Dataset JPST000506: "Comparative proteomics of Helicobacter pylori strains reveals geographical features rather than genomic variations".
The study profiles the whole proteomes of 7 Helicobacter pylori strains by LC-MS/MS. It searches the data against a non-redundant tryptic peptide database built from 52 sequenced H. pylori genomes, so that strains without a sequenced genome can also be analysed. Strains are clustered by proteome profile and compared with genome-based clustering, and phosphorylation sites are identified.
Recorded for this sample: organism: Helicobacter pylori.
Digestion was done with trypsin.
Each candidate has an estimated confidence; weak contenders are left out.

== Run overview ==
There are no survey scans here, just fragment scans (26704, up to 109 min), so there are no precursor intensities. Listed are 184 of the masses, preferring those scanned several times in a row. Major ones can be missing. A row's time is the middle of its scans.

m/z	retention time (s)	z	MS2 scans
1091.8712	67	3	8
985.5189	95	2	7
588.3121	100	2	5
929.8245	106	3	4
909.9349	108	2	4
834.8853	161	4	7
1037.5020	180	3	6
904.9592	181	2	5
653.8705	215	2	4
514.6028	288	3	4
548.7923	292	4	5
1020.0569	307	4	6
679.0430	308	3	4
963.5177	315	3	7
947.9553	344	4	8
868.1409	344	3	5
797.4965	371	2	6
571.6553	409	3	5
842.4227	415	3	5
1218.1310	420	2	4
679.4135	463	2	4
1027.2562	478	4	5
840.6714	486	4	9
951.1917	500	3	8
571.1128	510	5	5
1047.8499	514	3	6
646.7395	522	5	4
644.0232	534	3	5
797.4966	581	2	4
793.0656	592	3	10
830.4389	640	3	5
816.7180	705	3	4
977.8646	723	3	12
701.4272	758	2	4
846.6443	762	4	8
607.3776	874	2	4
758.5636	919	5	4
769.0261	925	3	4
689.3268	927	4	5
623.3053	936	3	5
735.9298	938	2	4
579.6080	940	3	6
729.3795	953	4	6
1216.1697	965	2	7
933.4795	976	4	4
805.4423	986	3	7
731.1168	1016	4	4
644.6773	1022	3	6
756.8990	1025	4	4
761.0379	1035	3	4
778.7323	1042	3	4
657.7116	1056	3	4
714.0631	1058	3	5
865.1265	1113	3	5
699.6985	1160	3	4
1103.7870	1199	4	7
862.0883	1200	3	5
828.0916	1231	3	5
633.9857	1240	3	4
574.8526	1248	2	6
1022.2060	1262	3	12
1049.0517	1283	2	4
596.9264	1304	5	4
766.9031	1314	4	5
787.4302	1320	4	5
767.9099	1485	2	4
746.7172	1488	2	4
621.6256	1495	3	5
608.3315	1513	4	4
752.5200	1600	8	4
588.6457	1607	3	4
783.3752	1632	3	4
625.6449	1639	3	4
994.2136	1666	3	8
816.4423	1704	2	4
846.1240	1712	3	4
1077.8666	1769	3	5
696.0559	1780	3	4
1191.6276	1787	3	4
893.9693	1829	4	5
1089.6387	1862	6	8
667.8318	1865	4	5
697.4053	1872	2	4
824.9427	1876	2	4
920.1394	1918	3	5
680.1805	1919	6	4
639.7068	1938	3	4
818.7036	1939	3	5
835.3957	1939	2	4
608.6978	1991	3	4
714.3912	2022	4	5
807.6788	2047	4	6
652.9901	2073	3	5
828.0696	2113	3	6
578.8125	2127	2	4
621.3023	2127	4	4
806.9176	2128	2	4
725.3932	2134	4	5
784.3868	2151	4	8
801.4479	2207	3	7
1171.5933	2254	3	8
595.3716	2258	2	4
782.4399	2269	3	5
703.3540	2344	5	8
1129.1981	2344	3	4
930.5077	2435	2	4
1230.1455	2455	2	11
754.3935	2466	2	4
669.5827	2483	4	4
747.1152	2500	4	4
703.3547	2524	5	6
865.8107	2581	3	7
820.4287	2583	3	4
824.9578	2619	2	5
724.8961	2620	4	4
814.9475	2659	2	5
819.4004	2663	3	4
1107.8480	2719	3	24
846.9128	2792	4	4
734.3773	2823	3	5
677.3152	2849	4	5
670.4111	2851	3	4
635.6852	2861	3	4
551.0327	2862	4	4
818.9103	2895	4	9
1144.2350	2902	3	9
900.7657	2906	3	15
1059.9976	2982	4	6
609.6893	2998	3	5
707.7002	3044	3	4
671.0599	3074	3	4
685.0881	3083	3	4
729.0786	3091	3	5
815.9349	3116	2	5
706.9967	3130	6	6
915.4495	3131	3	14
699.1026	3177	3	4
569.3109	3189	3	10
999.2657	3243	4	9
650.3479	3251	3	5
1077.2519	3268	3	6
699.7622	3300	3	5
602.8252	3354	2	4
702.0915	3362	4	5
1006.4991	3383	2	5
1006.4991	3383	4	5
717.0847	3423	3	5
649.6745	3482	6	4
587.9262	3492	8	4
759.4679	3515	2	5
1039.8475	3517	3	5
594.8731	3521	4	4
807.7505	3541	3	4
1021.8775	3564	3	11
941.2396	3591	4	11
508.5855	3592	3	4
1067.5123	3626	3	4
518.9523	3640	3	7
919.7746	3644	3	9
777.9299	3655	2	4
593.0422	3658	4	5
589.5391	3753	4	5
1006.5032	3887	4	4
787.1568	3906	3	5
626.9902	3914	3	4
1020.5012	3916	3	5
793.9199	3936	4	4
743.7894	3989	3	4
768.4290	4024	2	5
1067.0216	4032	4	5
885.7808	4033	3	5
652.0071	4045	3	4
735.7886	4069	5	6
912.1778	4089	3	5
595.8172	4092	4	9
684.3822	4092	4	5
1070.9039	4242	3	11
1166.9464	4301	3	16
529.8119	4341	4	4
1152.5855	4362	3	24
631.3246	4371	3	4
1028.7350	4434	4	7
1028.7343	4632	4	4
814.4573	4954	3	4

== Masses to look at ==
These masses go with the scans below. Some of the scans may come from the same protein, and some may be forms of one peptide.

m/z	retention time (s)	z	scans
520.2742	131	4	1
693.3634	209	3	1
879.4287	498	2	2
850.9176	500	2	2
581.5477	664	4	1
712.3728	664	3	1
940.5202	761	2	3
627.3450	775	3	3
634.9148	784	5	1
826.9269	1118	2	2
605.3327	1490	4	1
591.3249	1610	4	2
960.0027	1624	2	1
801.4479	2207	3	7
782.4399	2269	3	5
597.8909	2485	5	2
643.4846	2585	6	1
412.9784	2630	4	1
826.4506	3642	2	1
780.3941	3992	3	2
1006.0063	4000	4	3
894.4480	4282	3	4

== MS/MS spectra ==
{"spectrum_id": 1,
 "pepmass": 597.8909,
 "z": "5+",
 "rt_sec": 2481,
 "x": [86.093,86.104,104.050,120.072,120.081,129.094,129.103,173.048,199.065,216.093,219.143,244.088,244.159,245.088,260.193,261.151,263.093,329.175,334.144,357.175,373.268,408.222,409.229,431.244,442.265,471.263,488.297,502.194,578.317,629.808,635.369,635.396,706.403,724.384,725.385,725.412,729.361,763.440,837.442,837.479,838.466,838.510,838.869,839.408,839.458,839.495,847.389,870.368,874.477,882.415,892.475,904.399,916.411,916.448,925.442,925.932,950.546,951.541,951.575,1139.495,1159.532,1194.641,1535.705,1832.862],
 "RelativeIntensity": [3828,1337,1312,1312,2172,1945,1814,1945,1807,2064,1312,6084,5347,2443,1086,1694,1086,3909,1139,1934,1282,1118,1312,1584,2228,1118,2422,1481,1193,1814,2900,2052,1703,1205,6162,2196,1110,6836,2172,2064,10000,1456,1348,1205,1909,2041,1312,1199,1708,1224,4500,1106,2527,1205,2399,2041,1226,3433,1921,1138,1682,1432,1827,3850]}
Assignments: y2 = 260.193 | y3 = 373.268 | y4 = 488.297 | y5 = 635.369 | y6 = 706.403 | y7 = 763.440 | y8 = 892.475 | y15^2 = 837.442 | b18^2 = 925.442 | y4-NH3 = 471.263 | y8-H2O = 874.477 | b18-NH3 = 1832.862 | b18-H2O^2 = 916.411 | a2 = 129.103 | L/I immonium = 86.093 | M immonium = 104.050 | F immonium = 120.081 | b18^2 isotope = 925.932
Leading candidate: GVSAHQITTGEAC[Carbamidomethyl]HLEASMIEGAFDLLK (confidence 90%)

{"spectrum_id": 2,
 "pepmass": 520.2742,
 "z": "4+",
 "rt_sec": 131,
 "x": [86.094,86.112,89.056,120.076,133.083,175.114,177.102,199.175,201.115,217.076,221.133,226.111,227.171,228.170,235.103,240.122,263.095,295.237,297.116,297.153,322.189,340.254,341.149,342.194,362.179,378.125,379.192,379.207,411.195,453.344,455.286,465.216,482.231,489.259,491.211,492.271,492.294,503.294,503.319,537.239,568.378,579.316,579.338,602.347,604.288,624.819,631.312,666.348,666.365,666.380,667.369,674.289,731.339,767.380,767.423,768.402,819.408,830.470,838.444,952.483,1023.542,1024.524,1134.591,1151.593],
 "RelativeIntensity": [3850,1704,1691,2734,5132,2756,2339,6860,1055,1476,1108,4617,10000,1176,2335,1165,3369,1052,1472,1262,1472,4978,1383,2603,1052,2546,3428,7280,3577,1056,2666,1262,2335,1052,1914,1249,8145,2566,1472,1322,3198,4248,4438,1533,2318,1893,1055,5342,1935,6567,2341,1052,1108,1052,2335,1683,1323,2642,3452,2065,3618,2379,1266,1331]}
Assignments: y1 = 175.114 | y2 = 322.189 | y3 = 379.207 | y4 = 492.294 | y5 = 579.316 | y6 = 666.365 | y7 = 767.423 | y8 = 838.444 | y9 = 952.483 | y10 = 1023.542 | y11 = 1151.593 | y12^2 = 624.819 | b2 = 227.171 | b3 = 340.254 | b4 = 453.344 | b5 = 568.378 | b7 = 830.470 | y3-NH3 = 362.179 | y8-NH3^2 = 411.195 | y11-NH3 = 1134.591 | a2 = 199.175 | int(PQA) = 297.153 | int(DPQ) = 341.149 | int(DFD) = 378.125 | int(LLID) = 455.286 | int(PQANA) = 482.231 | int(IDFD) = 491.211 | L/I immonium = 86.094
Leading candidate: ILLIDFDPQANATSSLGFR (confidence 99%)

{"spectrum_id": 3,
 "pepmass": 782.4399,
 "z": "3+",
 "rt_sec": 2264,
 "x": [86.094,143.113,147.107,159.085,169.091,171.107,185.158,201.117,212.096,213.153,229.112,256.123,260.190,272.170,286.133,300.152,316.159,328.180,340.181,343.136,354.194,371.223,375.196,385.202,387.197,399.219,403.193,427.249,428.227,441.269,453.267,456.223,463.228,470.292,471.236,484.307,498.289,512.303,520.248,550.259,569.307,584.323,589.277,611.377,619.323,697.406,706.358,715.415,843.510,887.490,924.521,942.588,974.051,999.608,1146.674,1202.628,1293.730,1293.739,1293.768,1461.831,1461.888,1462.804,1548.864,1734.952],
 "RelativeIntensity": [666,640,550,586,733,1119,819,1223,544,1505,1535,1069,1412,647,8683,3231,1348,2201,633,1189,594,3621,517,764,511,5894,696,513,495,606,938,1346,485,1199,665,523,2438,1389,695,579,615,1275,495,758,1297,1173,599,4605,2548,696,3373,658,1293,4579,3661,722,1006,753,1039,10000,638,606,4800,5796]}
Assignments: y1 = 147.107 | y2 = 260.190 | y6 = 715.415 | y7 = 843.510 | y8 = 942.588 | y9 = 999.608 | y10 = 1146.674 | y11 = 1293.739 | y13 = 1461.831 | y14 = 1548.864 | y15 = 1734.952 | y16^2 = 924.521 | y17^2 = 974.051 | b2 = 171.107 | b3 = 286.133 | b4 = 399.219 | b5 = 498.289 | b6 = 611.377 | a2 = 143.113 | a5 = 470.292 | int(ADL) = 300.152 | int(LWS) = 387.197 | int(SPAF) = 403.193 | int(DLVL) = 441.269 | int(PNMI) = 456.223 | int(PAFF) = 463.228 | int(KPNM) = 471.236 | int(PAFFG) = 520.248 | int(PNMII) = 569.307 | int(PAFFGV) = 619.323 | L/I immonium = 86.094
Leading candidate: VADLVLWSPAFFGVKPNMIIK (confidence 99%)

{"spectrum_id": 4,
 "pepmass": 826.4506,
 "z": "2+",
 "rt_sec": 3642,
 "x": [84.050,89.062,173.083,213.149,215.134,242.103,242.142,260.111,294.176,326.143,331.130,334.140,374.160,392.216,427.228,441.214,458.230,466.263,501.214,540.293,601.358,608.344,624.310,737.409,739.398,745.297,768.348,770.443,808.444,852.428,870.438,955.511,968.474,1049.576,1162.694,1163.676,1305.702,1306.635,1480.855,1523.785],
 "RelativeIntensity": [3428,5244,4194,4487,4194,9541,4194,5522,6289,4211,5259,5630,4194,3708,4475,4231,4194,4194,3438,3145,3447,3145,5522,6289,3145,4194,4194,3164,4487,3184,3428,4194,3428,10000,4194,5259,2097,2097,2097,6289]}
Assignments: y2 = 294.176 | y6 = 624.310 | y7 = 737.409 | y8 = 808.444 | y10 = 1049.576 | y11 = 1162.694 | int(GAM) = 260.111
Leading candidate: TASMVLQLALGAMAFK (confidence 90%)

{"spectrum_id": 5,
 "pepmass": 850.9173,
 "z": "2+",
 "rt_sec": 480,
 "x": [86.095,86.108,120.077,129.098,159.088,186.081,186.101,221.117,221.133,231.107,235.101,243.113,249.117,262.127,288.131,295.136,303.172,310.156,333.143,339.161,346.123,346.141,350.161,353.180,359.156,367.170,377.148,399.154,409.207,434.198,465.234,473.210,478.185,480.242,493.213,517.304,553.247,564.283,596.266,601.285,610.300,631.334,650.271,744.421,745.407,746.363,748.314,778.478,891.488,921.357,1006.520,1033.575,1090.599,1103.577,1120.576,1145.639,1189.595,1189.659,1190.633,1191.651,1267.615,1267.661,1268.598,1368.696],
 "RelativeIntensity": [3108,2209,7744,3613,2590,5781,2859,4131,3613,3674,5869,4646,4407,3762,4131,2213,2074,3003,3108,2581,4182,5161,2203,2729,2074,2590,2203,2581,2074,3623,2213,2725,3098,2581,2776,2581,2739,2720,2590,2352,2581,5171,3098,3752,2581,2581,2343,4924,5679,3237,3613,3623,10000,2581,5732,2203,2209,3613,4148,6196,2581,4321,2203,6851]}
Assignments: y4 = 517.304 | y5 = 631.334 | y6 = 744.421 | y7 = 891.488 | y8 = 1006.520 | y9 = 1120.576 | y10 = 1267.615 | y11 = 1368.696 | b2 = 186.081 | b3 = 333.143 | b4 = 434.198 | int(FND) = 377.148 | int(TFND) = 478.185 | L/I immonium = 86.095 | y10 isotope = 1268.598
Leading candidate: GQFTFNDFLNQIEK (confidence 99%)

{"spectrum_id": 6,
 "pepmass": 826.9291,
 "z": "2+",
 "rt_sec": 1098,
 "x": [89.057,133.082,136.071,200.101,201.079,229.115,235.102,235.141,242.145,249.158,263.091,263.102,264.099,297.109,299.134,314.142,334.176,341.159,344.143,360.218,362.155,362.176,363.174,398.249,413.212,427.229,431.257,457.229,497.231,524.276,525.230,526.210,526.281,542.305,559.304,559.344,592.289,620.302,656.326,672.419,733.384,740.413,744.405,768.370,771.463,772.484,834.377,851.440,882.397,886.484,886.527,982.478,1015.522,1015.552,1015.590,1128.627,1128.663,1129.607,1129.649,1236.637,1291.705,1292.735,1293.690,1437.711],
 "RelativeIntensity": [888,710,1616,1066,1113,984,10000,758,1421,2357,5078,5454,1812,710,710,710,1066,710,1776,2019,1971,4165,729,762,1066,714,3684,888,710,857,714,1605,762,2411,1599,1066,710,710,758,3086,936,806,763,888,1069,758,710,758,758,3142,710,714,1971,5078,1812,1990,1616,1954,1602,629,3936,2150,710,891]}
Assignments: y3 = 360.218 | y4 = 431.257 | y5 = 559.304 | y6 = 672.419 | y7 = 771.463 | y8 = 886.484 | y9 = 1015.552 | y10 = 1128.627 | y11 = 1291.705 | b2 = 263.102 | b3 = 362.176 | b4 = 525.230 | b7 = 882.397 | y5-NH3 = 542.305 | b5-H2O = 620.302 | a2 = 235.102 | a3 = 334.176 | a4 = 497.231 | int(QA) = 200.101 | int(IQ) = 242.145 | int(QAN) = 314.142 | int(EDV) = 344.143 | int(QANV) = 413.212 | int(IQAN) = 427.229 | int(IEDV) = 457.229 | b3 isotope = 363.174
Leading candidate: DFVYIEDVIQANVK (confidence 99%)

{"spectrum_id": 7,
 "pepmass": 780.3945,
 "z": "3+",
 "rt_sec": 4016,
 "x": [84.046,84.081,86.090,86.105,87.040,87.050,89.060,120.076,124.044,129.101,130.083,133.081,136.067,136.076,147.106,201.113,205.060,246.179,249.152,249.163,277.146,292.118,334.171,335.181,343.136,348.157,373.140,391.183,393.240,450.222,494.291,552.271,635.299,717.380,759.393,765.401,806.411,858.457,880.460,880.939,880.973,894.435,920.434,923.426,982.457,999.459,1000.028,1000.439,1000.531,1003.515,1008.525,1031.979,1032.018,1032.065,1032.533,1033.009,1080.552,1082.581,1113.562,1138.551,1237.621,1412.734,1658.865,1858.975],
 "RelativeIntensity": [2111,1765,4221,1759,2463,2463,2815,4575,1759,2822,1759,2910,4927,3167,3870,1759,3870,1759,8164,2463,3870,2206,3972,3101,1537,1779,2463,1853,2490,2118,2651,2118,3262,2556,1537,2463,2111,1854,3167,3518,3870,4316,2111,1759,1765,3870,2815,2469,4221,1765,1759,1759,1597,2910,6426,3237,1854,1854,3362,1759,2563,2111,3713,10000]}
Assignments: y2 = 246.179 | y3 = 393.240 | y4 = 494.291 | y13 = 1658.865 | y14^2 = 880.460 | y15 = 1858.975 | y16^2 = 1003.515 | y17^2 = 1032.018 | y18^2 = 1113.562 | b2 = 277.146 | b3 = 334.171 | b13^2 = 765.401 | b15^2 = 923.426 | y1-H2O = 129.101 | y1-NH3 = 130.083 | y11-H2O = 1412.734 | y17-CH4SO^2 = 1000.028 | b11-H2O^2 = 635.299 | a2 = 249.163 | int(M[Oxidation]VT) = 348.157 | E-H2O immonium = 84.046 | K-NH3 immonium = 84.081 | Y immonium = 136.076 | y14^2 isotope = 880.973 | y17-CH4SO^2 isotope = 1000.531
Leading candidate: LYGM[Oxidation]VTLDQIHEIM[Carbamidomethyl]QTFVK (confidence 50%) or LYGM[Oxidation]VTLDQIH[Carbamidomethyl]EIMQTFVK (confidence 20%)

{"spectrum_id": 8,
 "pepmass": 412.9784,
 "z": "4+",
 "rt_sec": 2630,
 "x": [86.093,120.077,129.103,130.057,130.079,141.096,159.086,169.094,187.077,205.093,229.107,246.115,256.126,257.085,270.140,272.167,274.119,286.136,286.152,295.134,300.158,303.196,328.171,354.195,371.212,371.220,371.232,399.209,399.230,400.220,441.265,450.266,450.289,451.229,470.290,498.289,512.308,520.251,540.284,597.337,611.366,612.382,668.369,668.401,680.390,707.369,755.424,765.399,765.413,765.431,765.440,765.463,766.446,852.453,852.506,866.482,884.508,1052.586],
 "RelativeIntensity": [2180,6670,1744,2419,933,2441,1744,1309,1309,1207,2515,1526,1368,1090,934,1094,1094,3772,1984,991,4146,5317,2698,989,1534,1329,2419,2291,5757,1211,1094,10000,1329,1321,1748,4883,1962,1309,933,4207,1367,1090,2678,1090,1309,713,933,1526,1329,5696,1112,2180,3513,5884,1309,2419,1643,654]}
Relative to scan 3, the neutral mass is about 696.41 Da lighter. The peaks in common include scan 3's b3, b5 and b6. Moved by the same mass: that scan's y9 to 303.196 (y3 here), y10 to 450.266 (y4 here), y11 to 597.337 (y5 here), y13 to 765.431 (y7 here), y14 to 852.453 (y8 here).
Assignments: y3 = 303.196 | y4 = 450.266 | y5 = 597.337 | y6 = 668.369 | y7 = 765.431 | y8 = 852.453 | b3 = 286.136 | b4 = 399.230 | b5 = 498.289 | b6 = 611.366 | b8 = 884.508 | b10 = 1052.586 | y1-H2O = 129.103 | b8-H2O = 866.482 | a4 = 371.220 | a5 = 470.290 | int(PA) = 169.094 | int(FG) = 205.093 | int(SPA) = 256.126 | int(WS) = 274.119 | int(ADL) = 300.158 | int(DLVL) = 441.265 | int(FFGV) = 451.229 | int(PAFFG) = 520.251 | L/I immonium = 86.093 | F immonium = 120.077 | y7 isotope = 766.446
Leading candidate: VADLVLWSPAFFGVK (confidence 99%)

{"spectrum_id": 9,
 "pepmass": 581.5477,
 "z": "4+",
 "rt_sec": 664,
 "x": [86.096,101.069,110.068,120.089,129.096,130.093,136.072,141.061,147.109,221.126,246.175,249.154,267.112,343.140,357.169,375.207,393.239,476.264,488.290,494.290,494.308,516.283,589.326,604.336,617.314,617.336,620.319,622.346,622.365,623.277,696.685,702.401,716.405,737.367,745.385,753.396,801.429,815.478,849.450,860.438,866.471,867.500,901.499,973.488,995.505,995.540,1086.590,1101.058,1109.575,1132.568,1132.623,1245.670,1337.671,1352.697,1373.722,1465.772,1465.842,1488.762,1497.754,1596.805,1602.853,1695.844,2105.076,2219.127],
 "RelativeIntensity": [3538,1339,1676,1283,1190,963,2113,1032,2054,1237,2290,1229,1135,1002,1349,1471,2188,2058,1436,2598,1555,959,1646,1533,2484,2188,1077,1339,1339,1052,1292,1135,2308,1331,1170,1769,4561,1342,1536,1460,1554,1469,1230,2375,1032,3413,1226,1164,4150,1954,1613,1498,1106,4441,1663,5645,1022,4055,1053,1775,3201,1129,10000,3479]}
Assignments: y1 = 147.109 | y2 = 246.175 | y3 = 393.239 | y4 = 494.290 | y5 = 622.365 | y6 = 753.396 | y7 = 866.471 | y8 = 995.540 | y9 = 1132.568 | y10 = 1245.670 | y11 = 1373.722 | y12 = 1488.762 | y13^2 = 801.429 | y15^2 = 901.499 | y17^2 = 995.505 | y5-H2O = 604.336 | y7-NH3 = 849.450 | L/I immonium = 86.096 | Q immonium = 101.069 | H immonium = 110.068
Leading candidate: [Carbamidomethyl]-LYGMVTLDQIHEIMQTFVK (confidence 65%) or LYGM[Carbamidomethyl]VTLDQIHEIMQTFVK (confidence 10%)

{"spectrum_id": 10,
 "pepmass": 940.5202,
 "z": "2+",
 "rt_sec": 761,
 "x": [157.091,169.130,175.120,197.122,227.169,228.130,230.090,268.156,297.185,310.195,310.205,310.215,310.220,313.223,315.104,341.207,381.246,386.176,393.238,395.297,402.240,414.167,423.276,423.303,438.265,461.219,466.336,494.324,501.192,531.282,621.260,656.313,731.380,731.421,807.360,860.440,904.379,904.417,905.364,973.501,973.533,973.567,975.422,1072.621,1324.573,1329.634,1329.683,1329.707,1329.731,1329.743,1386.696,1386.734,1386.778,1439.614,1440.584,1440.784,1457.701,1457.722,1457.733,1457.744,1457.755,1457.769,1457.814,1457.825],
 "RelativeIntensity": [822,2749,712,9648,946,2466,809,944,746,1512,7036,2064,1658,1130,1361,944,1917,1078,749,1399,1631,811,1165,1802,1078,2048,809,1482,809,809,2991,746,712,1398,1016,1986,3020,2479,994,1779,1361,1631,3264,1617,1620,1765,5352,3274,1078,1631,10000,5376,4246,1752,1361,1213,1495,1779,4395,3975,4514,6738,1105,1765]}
Assignments: y1 = 175.120 | y3 = 402.240 | y4 = 531.282 | y6 = 731.421 | y7 = 860.440 | y8 = 973.533 | y9 = 1072.621 | y11 = 1329.683 | y12 = 1386.696 | y13 = 1457.744 | b2 = 197.122 | b3 = 310.215 | b4 = 423.303 | b5 = 494.324 | a2 = 169.130 | a4 = 395.297 | a5 = 466.336
Leading candidate: PVLIAGPC[Carbamidomethyl]VIESLENLR (confidence 99%)

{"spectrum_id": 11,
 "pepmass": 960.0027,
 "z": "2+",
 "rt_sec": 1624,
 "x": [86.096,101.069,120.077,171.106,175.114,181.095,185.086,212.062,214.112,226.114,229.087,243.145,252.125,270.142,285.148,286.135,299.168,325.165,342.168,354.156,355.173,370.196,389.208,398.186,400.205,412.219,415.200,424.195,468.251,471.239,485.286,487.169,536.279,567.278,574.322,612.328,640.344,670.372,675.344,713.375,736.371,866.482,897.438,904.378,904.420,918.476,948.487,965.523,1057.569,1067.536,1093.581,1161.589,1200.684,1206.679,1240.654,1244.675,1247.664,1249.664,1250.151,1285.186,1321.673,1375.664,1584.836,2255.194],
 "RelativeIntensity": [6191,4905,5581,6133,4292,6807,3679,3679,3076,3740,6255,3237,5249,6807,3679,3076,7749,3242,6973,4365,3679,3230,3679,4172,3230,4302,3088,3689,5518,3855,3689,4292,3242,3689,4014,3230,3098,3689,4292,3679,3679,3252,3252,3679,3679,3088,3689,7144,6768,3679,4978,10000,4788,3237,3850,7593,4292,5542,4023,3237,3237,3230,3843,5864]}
Assignments: y1 = 175.114 | y9 = 965.523 | y10 = 1093.581 | y11 = 1206.679 | y12 = 1321.673 | b3 = 299.168 | b6 = 713.375 | y9-NH3 = 948.487 | L/I immonium = 86.096
Leading candidate: NALLWDLQN[Deamidated]GLSALYAR (confidence 65%)

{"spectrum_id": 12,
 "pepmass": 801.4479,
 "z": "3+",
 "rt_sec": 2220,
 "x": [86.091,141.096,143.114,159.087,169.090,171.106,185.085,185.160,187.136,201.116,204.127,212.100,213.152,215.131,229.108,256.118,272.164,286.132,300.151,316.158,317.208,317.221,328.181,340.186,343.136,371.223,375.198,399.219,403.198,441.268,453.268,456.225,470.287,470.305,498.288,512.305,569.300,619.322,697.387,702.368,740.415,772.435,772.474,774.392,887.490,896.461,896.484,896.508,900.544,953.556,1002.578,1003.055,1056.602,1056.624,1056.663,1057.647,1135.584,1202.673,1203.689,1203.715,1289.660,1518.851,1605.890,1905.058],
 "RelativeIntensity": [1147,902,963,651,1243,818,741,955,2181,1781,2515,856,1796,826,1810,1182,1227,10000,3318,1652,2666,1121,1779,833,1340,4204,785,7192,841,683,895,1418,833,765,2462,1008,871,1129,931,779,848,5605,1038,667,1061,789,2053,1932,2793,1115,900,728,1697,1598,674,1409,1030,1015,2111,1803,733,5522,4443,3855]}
Assignments: nothing assigned
Leading candidate: no reliable match

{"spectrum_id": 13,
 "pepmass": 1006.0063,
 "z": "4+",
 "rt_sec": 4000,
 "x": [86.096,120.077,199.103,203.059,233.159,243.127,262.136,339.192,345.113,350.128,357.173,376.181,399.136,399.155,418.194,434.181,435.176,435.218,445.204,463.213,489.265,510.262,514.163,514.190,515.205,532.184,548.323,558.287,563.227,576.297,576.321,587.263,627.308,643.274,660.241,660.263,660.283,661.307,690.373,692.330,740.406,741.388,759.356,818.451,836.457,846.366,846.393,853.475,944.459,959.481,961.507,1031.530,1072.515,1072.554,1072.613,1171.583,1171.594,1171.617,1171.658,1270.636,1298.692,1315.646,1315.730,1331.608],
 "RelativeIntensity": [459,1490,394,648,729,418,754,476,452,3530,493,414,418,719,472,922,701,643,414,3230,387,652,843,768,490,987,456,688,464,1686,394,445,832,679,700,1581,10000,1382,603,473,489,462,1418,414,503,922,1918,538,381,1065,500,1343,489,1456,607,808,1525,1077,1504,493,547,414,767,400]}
Assignments: nothing assigned
Leading candidate: no confident match

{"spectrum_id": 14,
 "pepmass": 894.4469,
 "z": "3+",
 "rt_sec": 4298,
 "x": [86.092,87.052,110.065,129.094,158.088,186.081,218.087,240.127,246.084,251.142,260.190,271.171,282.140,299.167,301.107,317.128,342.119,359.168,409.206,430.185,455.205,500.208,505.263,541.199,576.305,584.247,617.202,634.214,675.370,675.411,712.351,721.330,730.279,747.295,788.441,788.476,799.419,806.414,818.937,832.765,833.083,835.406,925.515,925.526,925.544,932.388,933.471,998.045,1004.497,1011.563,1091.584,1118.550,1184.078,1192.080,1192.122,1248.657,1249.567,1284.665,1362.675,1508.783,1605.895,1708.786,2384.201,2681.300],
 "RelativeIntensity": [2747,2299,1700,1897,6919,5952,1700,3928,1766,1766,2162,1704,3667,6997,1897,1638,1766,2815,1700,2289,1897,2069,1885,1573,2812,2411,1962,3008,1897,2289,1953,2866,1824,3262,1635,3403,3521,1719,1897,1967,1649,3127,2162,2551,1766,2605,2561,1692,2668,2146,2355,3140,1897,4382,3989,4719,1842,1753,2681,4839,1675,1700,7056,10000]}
Assignments: nothing assigned
Leading candidate: none found

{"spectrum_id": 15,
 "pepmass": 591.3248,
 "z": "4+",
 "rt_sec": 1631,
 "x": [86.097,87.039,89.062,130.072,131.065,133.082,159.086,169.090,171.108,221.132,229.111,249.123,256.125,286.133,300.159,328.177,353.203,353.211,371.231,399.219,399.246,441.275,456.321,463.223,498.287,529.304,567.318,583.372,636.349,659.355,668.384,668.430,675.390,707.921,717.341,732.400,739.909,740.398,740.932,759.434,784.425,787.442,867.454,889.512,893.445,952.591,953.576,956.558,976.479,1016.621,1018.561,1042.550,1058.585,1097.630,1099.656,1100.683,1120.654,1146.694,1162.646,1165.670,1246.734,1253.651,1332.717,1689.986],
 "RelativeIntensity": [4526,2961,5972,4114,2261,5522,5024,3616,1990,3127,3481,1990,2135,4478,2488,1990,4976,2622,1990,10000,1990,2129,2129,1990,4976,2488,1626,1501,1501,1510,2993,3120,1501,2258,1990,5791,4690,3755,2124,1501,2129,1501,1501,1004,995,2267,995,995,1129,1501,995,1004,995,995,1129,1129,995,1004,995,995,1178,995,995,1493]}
Assignments: nothing assigned
Leading candidate: unknown

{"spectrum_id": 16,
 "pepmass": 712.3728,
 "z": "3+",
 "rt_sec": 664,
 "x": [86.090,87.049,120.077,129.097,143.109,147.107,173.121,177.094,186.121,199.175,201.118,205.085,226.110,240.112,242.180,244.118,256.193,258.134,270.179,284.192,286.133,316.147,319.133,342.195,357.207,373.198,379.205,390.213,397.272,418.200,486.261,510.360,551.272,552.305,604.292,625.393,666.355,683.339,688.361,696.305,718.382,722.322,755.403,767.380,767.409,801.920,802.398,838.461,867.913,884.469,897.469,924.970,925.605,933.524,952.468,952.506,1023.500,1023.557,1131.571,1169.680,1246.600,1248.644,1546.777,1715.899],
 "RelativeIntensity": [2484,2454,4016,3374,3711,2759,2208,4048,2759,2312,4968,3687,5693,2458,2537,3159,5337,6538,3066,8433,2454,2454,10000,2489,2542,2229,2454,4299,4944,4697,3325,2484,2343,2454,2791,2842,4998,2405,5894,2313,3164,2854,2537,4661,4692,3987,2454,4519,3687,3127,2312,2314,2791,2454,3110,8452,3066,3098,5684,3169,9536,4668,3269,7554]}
Relative to scan 2, this peptide measures about 57.03 Da heavier. Shared peaks include scan 2's y3, y6, y7, y8 and y9. Moved by the same mass: that scan's b2 to 284.192, b3 to 397.272, b4 to 510.360, b5 to 625.393.
Assignments: y3 = 379.205 | y6 = 666.355 | y7 = 767.409 | y8 = 838.461 | y9 = 952.468 | y10 = 1023.500 | y12 = 1248.644 | b2 = 284.192 | b3 = 397.272 | b4 = 510.360 | b5 = 625.393 | a2 = 256.193 | int(LID) = 342.195
Leading candidate: [Carbamidomethyl]-ILLIDFDPQANATSSLGFR (confidence 70%)

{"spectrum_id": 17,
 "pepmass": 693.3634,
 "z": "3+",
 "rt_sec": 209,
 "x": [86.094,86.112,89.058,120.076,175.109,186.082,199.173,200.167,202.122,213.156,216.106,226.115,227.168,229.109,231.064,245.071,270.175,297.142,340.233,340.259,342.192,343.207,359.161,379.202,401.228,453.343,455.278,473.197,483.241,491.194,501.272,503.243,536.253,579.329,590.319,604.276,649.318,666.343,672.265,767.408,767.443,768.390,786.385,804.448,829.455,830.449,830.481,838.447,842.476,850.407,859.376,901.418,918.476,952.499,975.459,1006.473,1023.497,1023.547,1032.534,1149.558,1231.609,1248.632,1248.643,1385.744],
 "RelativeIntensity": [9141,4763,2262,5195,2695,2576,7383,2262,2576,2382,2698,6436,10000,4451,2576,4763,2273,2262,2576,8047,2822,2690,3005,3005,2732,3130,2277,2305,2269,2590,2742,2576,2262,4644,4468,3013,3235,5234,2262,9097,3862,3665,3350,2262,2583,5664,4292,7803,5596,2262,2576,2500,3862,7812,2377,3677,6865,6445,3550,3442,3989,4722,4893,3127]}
The same neutral mass as scan 2, at another charge. Shared peaks include that scan's b3, b4, b7, y3, y5, y7, y8 and y9.
Assignments: y3 = 379.202 | y5 = 579.329 | y6 = 666.343 | y7 = 767.408 | y8 = 838.447 | y9 = 952.499 | y10 = 1023.497 | y12 = 1248.632 | b2 = 227.168 | b3 = 340.259 | b4 = 453.343 | b7 = 830.481 | y6-NH3 = 649.318 | y10-NH3 = 1006.473 | y10-H2O^2 = 503.243 | y12-NH3 = 1231.609 | a2 = 199.173 | int(PQ) = 226.115 | L/I immonium = 86.094
Leading candidate: ILLIDFDPQANATSSLGFR (confidence 99%)

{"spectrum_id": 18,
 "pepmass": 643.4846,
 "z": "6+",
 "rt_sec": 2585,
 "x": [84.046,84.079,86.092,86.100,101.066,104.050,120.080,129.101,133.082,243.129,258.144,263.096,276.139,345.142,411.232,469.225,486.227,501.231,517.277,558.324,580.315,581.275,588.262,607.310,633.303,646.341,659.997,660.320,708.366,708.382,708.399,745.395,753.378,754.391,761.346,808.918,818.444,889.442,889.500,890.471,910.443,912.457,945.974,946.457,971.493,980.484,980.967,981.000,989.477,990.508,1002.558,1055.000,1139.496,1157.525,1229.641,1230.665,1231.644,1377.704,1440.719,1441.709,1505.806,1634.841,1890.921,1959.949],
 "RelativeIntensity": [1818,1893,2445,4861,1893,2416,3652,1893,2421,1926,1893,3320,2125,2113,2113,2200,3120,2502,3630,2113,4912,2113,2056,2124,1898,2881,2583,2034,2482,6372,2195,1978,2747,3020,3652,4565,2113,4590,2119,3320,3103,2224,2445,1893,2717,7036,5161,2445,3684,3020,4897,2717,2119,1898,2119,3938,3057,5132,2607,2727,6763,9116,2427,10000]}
Assignments: y6 = 646.341 | y7 = 761.346 | y8 = 889.442 | y9 = 1002.558 | y10^2 = 558.324 | y11 = 1230.665 | y12 = 1377.704 | y14 = 1505.806 | y14^2 = 753.378 | y15 = 1634.841 | b6 = 580.315 | b7 = 708.382 | b8^2 = 411.232 | b14 = 1440.719 | b17^2 = 910.443 | b17^3 = 607.310 | b18 = 1890.921 | b18^2 = 945.974 | b19^2 = 989.477 | b19^3 = 659.997 | b20^2 = 1055.000 | y1-H2O = 129.101 | y2-H2O = 258.144 | y15-H2O^2 = 808.918 | b19-H2O = 1959.949 | b19-H2O^2 = 980.484 | b19-NH3^2 = 980.967 | int(GAF) = 276.139 | E-H2O immonium = 84.046 | K-NH3 immonium = 84.079 | M immonium = 104.050 | F immonium = 120.080 | b19^3 isotope = 660.320 | b19-H2O^2 isotope = 981.000 | b14 isotope = 1441.709
Leading candidate: KGVSAHQITTGEAC[Carbamidomethyl]HLEASMIEGAFDLLKDEGALEK (confidence 90%)

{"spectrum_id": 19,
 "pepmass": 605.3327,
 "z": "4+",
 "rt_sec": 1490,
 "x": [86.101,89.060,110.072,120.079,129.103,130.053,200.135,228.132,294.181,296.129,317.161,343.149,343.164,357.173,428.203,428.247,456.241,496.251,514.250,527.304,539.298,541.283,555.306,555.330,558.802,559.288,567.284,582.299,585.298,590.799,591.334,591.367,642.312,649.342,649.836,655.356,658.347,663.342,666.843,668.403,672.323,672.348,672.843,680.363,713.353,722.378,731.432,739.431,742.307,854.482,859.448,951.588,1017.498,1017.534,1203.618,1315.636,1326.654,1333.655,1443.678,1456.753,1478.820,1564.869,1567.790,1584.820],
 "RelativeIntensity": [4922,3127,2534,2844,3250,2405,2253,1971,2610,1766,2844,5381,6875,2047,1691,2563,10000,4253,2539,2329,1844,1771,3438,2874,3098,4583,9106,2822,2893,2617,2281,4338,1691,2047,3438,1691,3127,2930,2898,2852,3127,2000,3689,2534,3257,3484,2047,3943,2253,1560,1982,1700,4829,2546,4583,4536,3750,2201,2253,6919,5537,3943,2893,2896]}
Assignments: y6 = 731.432 | y11^2 = 655.356 | y13^2 = 739.431 | y14 = 1564.869 | b2 = 228.132 | b3 = 343.164 | b4 = 456.241 | b5 = 555.306 | b6 = 668.403 | b7 = 854.482 | a1 = 129.103 | a2 = 200.135 | a4 = 428.247 | F immonium = 120.079
Leading candidate: [Carbamidomethyl]-VADLVLWSPAFFGVKPNM[Oxidation]IIK (confidence 35%)

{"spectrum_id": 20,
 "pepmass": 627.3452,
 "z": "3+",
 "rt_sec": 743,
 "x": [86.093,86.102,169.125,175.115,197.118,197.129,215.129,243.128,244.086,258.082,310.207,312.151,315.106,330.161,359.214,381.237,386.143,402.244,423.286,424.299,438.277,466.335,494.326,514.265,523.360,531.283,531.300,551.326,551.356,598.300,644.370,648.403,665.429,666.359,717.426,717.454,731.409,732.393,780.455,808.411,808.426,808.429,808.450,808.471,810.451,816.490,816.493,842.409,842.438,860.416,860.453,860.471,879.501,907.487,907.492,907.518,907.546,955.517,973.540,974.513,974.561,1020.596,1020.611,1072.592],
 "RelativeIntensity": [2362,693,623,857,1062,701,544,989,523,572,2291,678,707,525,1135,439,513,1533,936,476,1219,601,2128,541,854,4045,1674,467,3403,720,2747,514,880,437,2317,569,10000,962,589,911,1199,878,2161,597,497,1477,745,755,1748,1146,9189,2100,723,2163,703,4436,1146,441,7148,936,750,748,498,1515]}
Same neutral mass as scan 10, in a different charge state and at about the same time. The peaks in common include that scan's b3, b5, y1, y3, y4, y6, y7 and y8.
Assignments: y1 = 175.115 | y3 = 402.244 | y4 = 531.283 | y5 = 644.370 | y6 = 731.409 | y7 = 860.453 | y8 = 973.540 | y9 = 1072.592 | y15^2 = 842.438 | b2 = 197.129 | b3 = 310.207 | b4 = 423.286 | b5 = 494.326 | b6 = 551.356 | b7 = 648.403 | b8 = 808.429 | b9 = 907.518 | b10 = 1020.596 | y4-NH3 = 514.265 | y8-H2O = 955.517 | a5 = 466.335 | a6 = 523.360 | a9 = 879.501 | int(IE) = 243.128 | int(IES-H2O) = 312.151 | int(GPC[Carbamidomethyl]) = 315.106 | int(IES) = 330.161 | int(AGPC[Carbamidomethyl]) = 386.143
Leading candidate: PVLIAGPC[Carbamidomethyl]VIESLENLR (confidence 99%)

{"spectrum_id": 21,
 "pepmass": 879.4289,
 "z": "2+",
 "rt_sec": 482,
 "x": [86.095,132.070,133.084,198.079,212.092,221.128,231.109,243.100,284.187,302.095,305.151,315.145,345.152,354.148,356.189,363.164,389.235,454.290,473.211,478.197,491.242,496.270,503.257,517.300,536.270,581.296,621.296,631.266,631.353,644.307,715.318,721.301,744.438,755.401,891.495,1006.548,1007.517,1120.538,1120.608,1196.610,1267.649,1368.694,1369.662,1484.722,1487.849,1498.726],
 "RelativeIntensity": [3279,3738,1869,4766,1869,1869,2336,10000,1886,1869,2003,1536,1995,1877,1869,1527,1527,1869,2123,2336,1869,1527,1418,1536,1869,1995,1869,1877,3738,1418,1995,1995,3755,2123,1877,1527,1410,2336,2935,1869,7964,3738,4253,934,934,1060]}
Against scan 5, the neutral mass is about 57.02 Da heavier. The peaks in common include scan 5's y4, y6, y7 and y11. Moved by the same mass: scan 5's b2 to 243.100.
Assignments: y3 = 389.235 | y4 = 517.300 | y5 = 631.353 | y6 = 744.438 | y7 = 891.495 | y8 = 1006.548 | y9 = 1120.538 | y10 = 1267.649 | y11 = 1368.694 | b2 = 243.100 | b4 = 491.242 | b11 = 1369.662 | y12-NH3 = 1498.726 | b4-H2O = 473.211 | b5-NH3 = 621.296 | int(TFND) = 478.197 | L/I immonium = 86.095
Leading candidate: [Carbamidomethyl]-GQFTFNDFLNQIEK (confidence 70%)

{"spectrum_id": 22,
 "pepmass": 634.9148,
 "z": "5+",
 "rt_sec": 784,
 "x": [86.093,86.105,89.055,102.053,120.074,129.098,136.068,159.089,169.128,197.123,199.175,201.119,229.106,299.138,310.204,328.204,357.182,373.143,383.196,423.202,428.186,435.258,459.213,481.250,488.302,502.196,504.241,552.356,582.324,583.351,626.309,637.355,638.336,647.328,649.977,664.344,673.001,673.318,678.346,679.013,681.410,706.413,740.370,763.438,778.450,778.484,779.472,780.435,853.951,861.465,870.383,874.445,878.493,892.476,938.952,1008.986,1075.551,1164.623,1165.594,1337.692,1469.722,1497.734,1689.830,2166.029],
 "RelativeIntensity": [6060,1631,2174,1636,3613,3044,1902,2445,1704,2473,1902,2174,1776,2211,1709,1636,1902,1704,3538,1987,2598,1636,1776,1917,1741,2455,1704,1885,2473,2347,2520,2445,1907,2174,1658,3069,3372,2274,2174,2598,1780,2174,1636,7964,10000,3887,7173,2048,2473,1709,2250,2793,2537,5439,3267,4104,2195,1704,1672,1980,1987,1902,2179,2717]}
Assignments: y4 = 488.302 | y6 = 706.413 | y7 = 763.438 | y8 = 892.476 | b6 = 637.355 | b7^2 = 383.196 | b8 = 878.493 | b13 = 1337.692 | b14 = 1497.734 | b16^2 = 874.445 | b17^2 = 938.952 | b17^3 = 626.309 | b18^3 = 649.977 | b19^3 = 679.013 | b20 = 2166.029 | b8-NH3 = 861.465 | b9-H2O^2 = 481.250 | b14-H2O^2 = 740.370 | b19-H2O^2 = 1008.986 | a14 = 1469.722 | E immonium = 102.053
Leading candidate: KGVSAH[Carbamidomethyl]QITTGEAC[Carbamidomethyl]HLEASMIEGAFDLLK (confidence 45%) or [Carbamidomethyl]-KGVSAHQITTGEAC[Carbamidomethyl]HLEASMIEGAFDLLK (confidence 15%) or K[Carbamidomethyl]GVSAHQITTGEAC[Carbamidomethyl]HLEASMIEGAFDLLK (confidence 10%)

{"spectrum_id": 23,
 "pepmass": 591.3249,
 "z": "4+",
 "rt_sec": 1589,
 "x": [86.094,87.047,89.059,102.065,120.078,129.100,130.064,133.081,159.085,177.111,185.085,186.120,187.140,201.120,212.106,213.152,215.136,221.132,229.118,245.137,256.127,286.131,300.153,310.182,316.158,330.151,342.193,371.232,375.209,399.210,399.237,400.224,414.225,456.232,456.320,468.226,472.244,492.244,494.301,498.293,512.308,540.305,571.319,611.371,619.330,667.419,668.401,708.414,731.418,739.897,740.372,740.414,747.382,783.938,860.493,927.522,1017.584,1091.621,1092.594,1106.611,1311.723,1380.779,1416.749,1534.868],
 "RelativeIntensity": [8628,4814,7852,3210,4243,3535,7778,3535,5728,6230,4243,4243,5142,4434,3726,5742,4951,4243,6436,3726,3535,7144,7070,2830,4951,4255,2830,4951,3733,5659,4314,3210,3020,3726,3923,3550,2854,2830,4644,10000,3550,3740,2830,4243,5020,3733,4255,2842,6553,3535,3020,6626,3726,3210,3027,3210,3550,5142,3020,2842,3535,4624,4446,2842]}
Assignments: nothing assigned
Leading candidate: unknown

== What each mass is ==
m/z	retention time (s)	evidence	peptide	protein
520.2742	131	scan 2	ILLIDFDPQANATSSLGFR	ParA family protein (A0A1Q2PBS4)
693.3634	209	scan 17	ILLIDFDPQANATSSLGFR	ParA family protein (A0A1Q2PBS4)
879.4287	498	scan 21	[Carbamidomethyl]-GQFTFNDFLNQIEK (uncertain)	ffh, if the peptide is right
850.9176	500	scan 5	GQFTFNDFLNQIEK	ffh
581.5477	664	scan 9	[Carbamidomethyl]-LYGMVTLDQIHEIMQTFVK (uncertain)	aroQ, if the peptide is right
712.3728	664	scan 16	[Carbamidomethyl]-ILLIDFDPQANATSSLGFR (uncertain)	ParA family protein (A0A1Q2PBS4), if the peptide is right
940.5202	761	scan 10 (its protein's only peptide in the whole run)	PVLIAGPC[Carbamidomethyl]VIESLENLR	kdsA (rests on one peptide)
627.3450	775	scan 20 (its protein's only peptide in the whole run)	PVLIAGPC[Carbamidomethyl]VIESLENLR	kdsA (rests on one peptide)
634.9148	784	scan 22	KGVSAH[Carbamidomethyl]QITTGEAC[Carbamidomethyl]HLEASMIEGAFDLLK (only a guess)	hypB, if the peptide is right
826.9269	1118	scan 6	DFVYIEDVIQANVK	rfaD
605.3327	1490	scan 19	[Carbamidomethyl]-VADLVLWSPAFFGVKPNM[Oxidation]IIK (only a guess)	ureB, if the peptide is right
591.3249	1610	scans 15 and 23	not assigned	-
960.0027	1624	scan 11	NALLWDLQN[Deamidated]GLSALYAR (uncertain)	Lipoprotein (A0A2T6VYE5), if the peptide is right
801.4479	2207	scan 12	not assigned	-
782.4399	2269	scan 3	VADLVLWSPAFFGVKPNMIIK	ureB
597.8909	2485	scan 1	GVSAHQITTGEAC[Carbamidomethyl]HLEASMIEGAFDLLK	hypB
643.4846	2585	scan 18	KGVSAHQITTGEAC[Carbamidomethyl]HLEASMIEGAFDLLKDEGALEK	hypB
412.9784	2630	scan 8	VADLVLWSPAFFGVK	ureB
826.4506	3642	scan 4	TASMVLQLALGAMAFK	rfaD
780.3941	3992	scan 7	LYGM[Oxidation]VTLDQIHEIM[Carbamidomethyl]QTFVK (only a guess)	aroQ, if the peptide is right
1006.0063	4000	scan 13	not assigned	-
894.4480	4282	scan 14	not assigned	-

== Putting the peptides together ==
- Scans 1 and 18: 2 peptides of Hydrogenase/urease maturation factor HypB (hypB, O25560). These scans cover residues 93-128 of its 242 residues. Scan 22 may belong here too.
- Scans 3 and 8: 2 peptides of Urease subunit beta (ureB, P69996). These scans cover residues 431-451 of its 569 residues. Scan 19 may belong here too.
- Scans 4 and 6: 2 peptides of ADP-glyceromanno-heptose 6-epimerase (rfaD, A0AB37V1K7). These scans cover residues 199-214 and 227-240 of its 329 residues.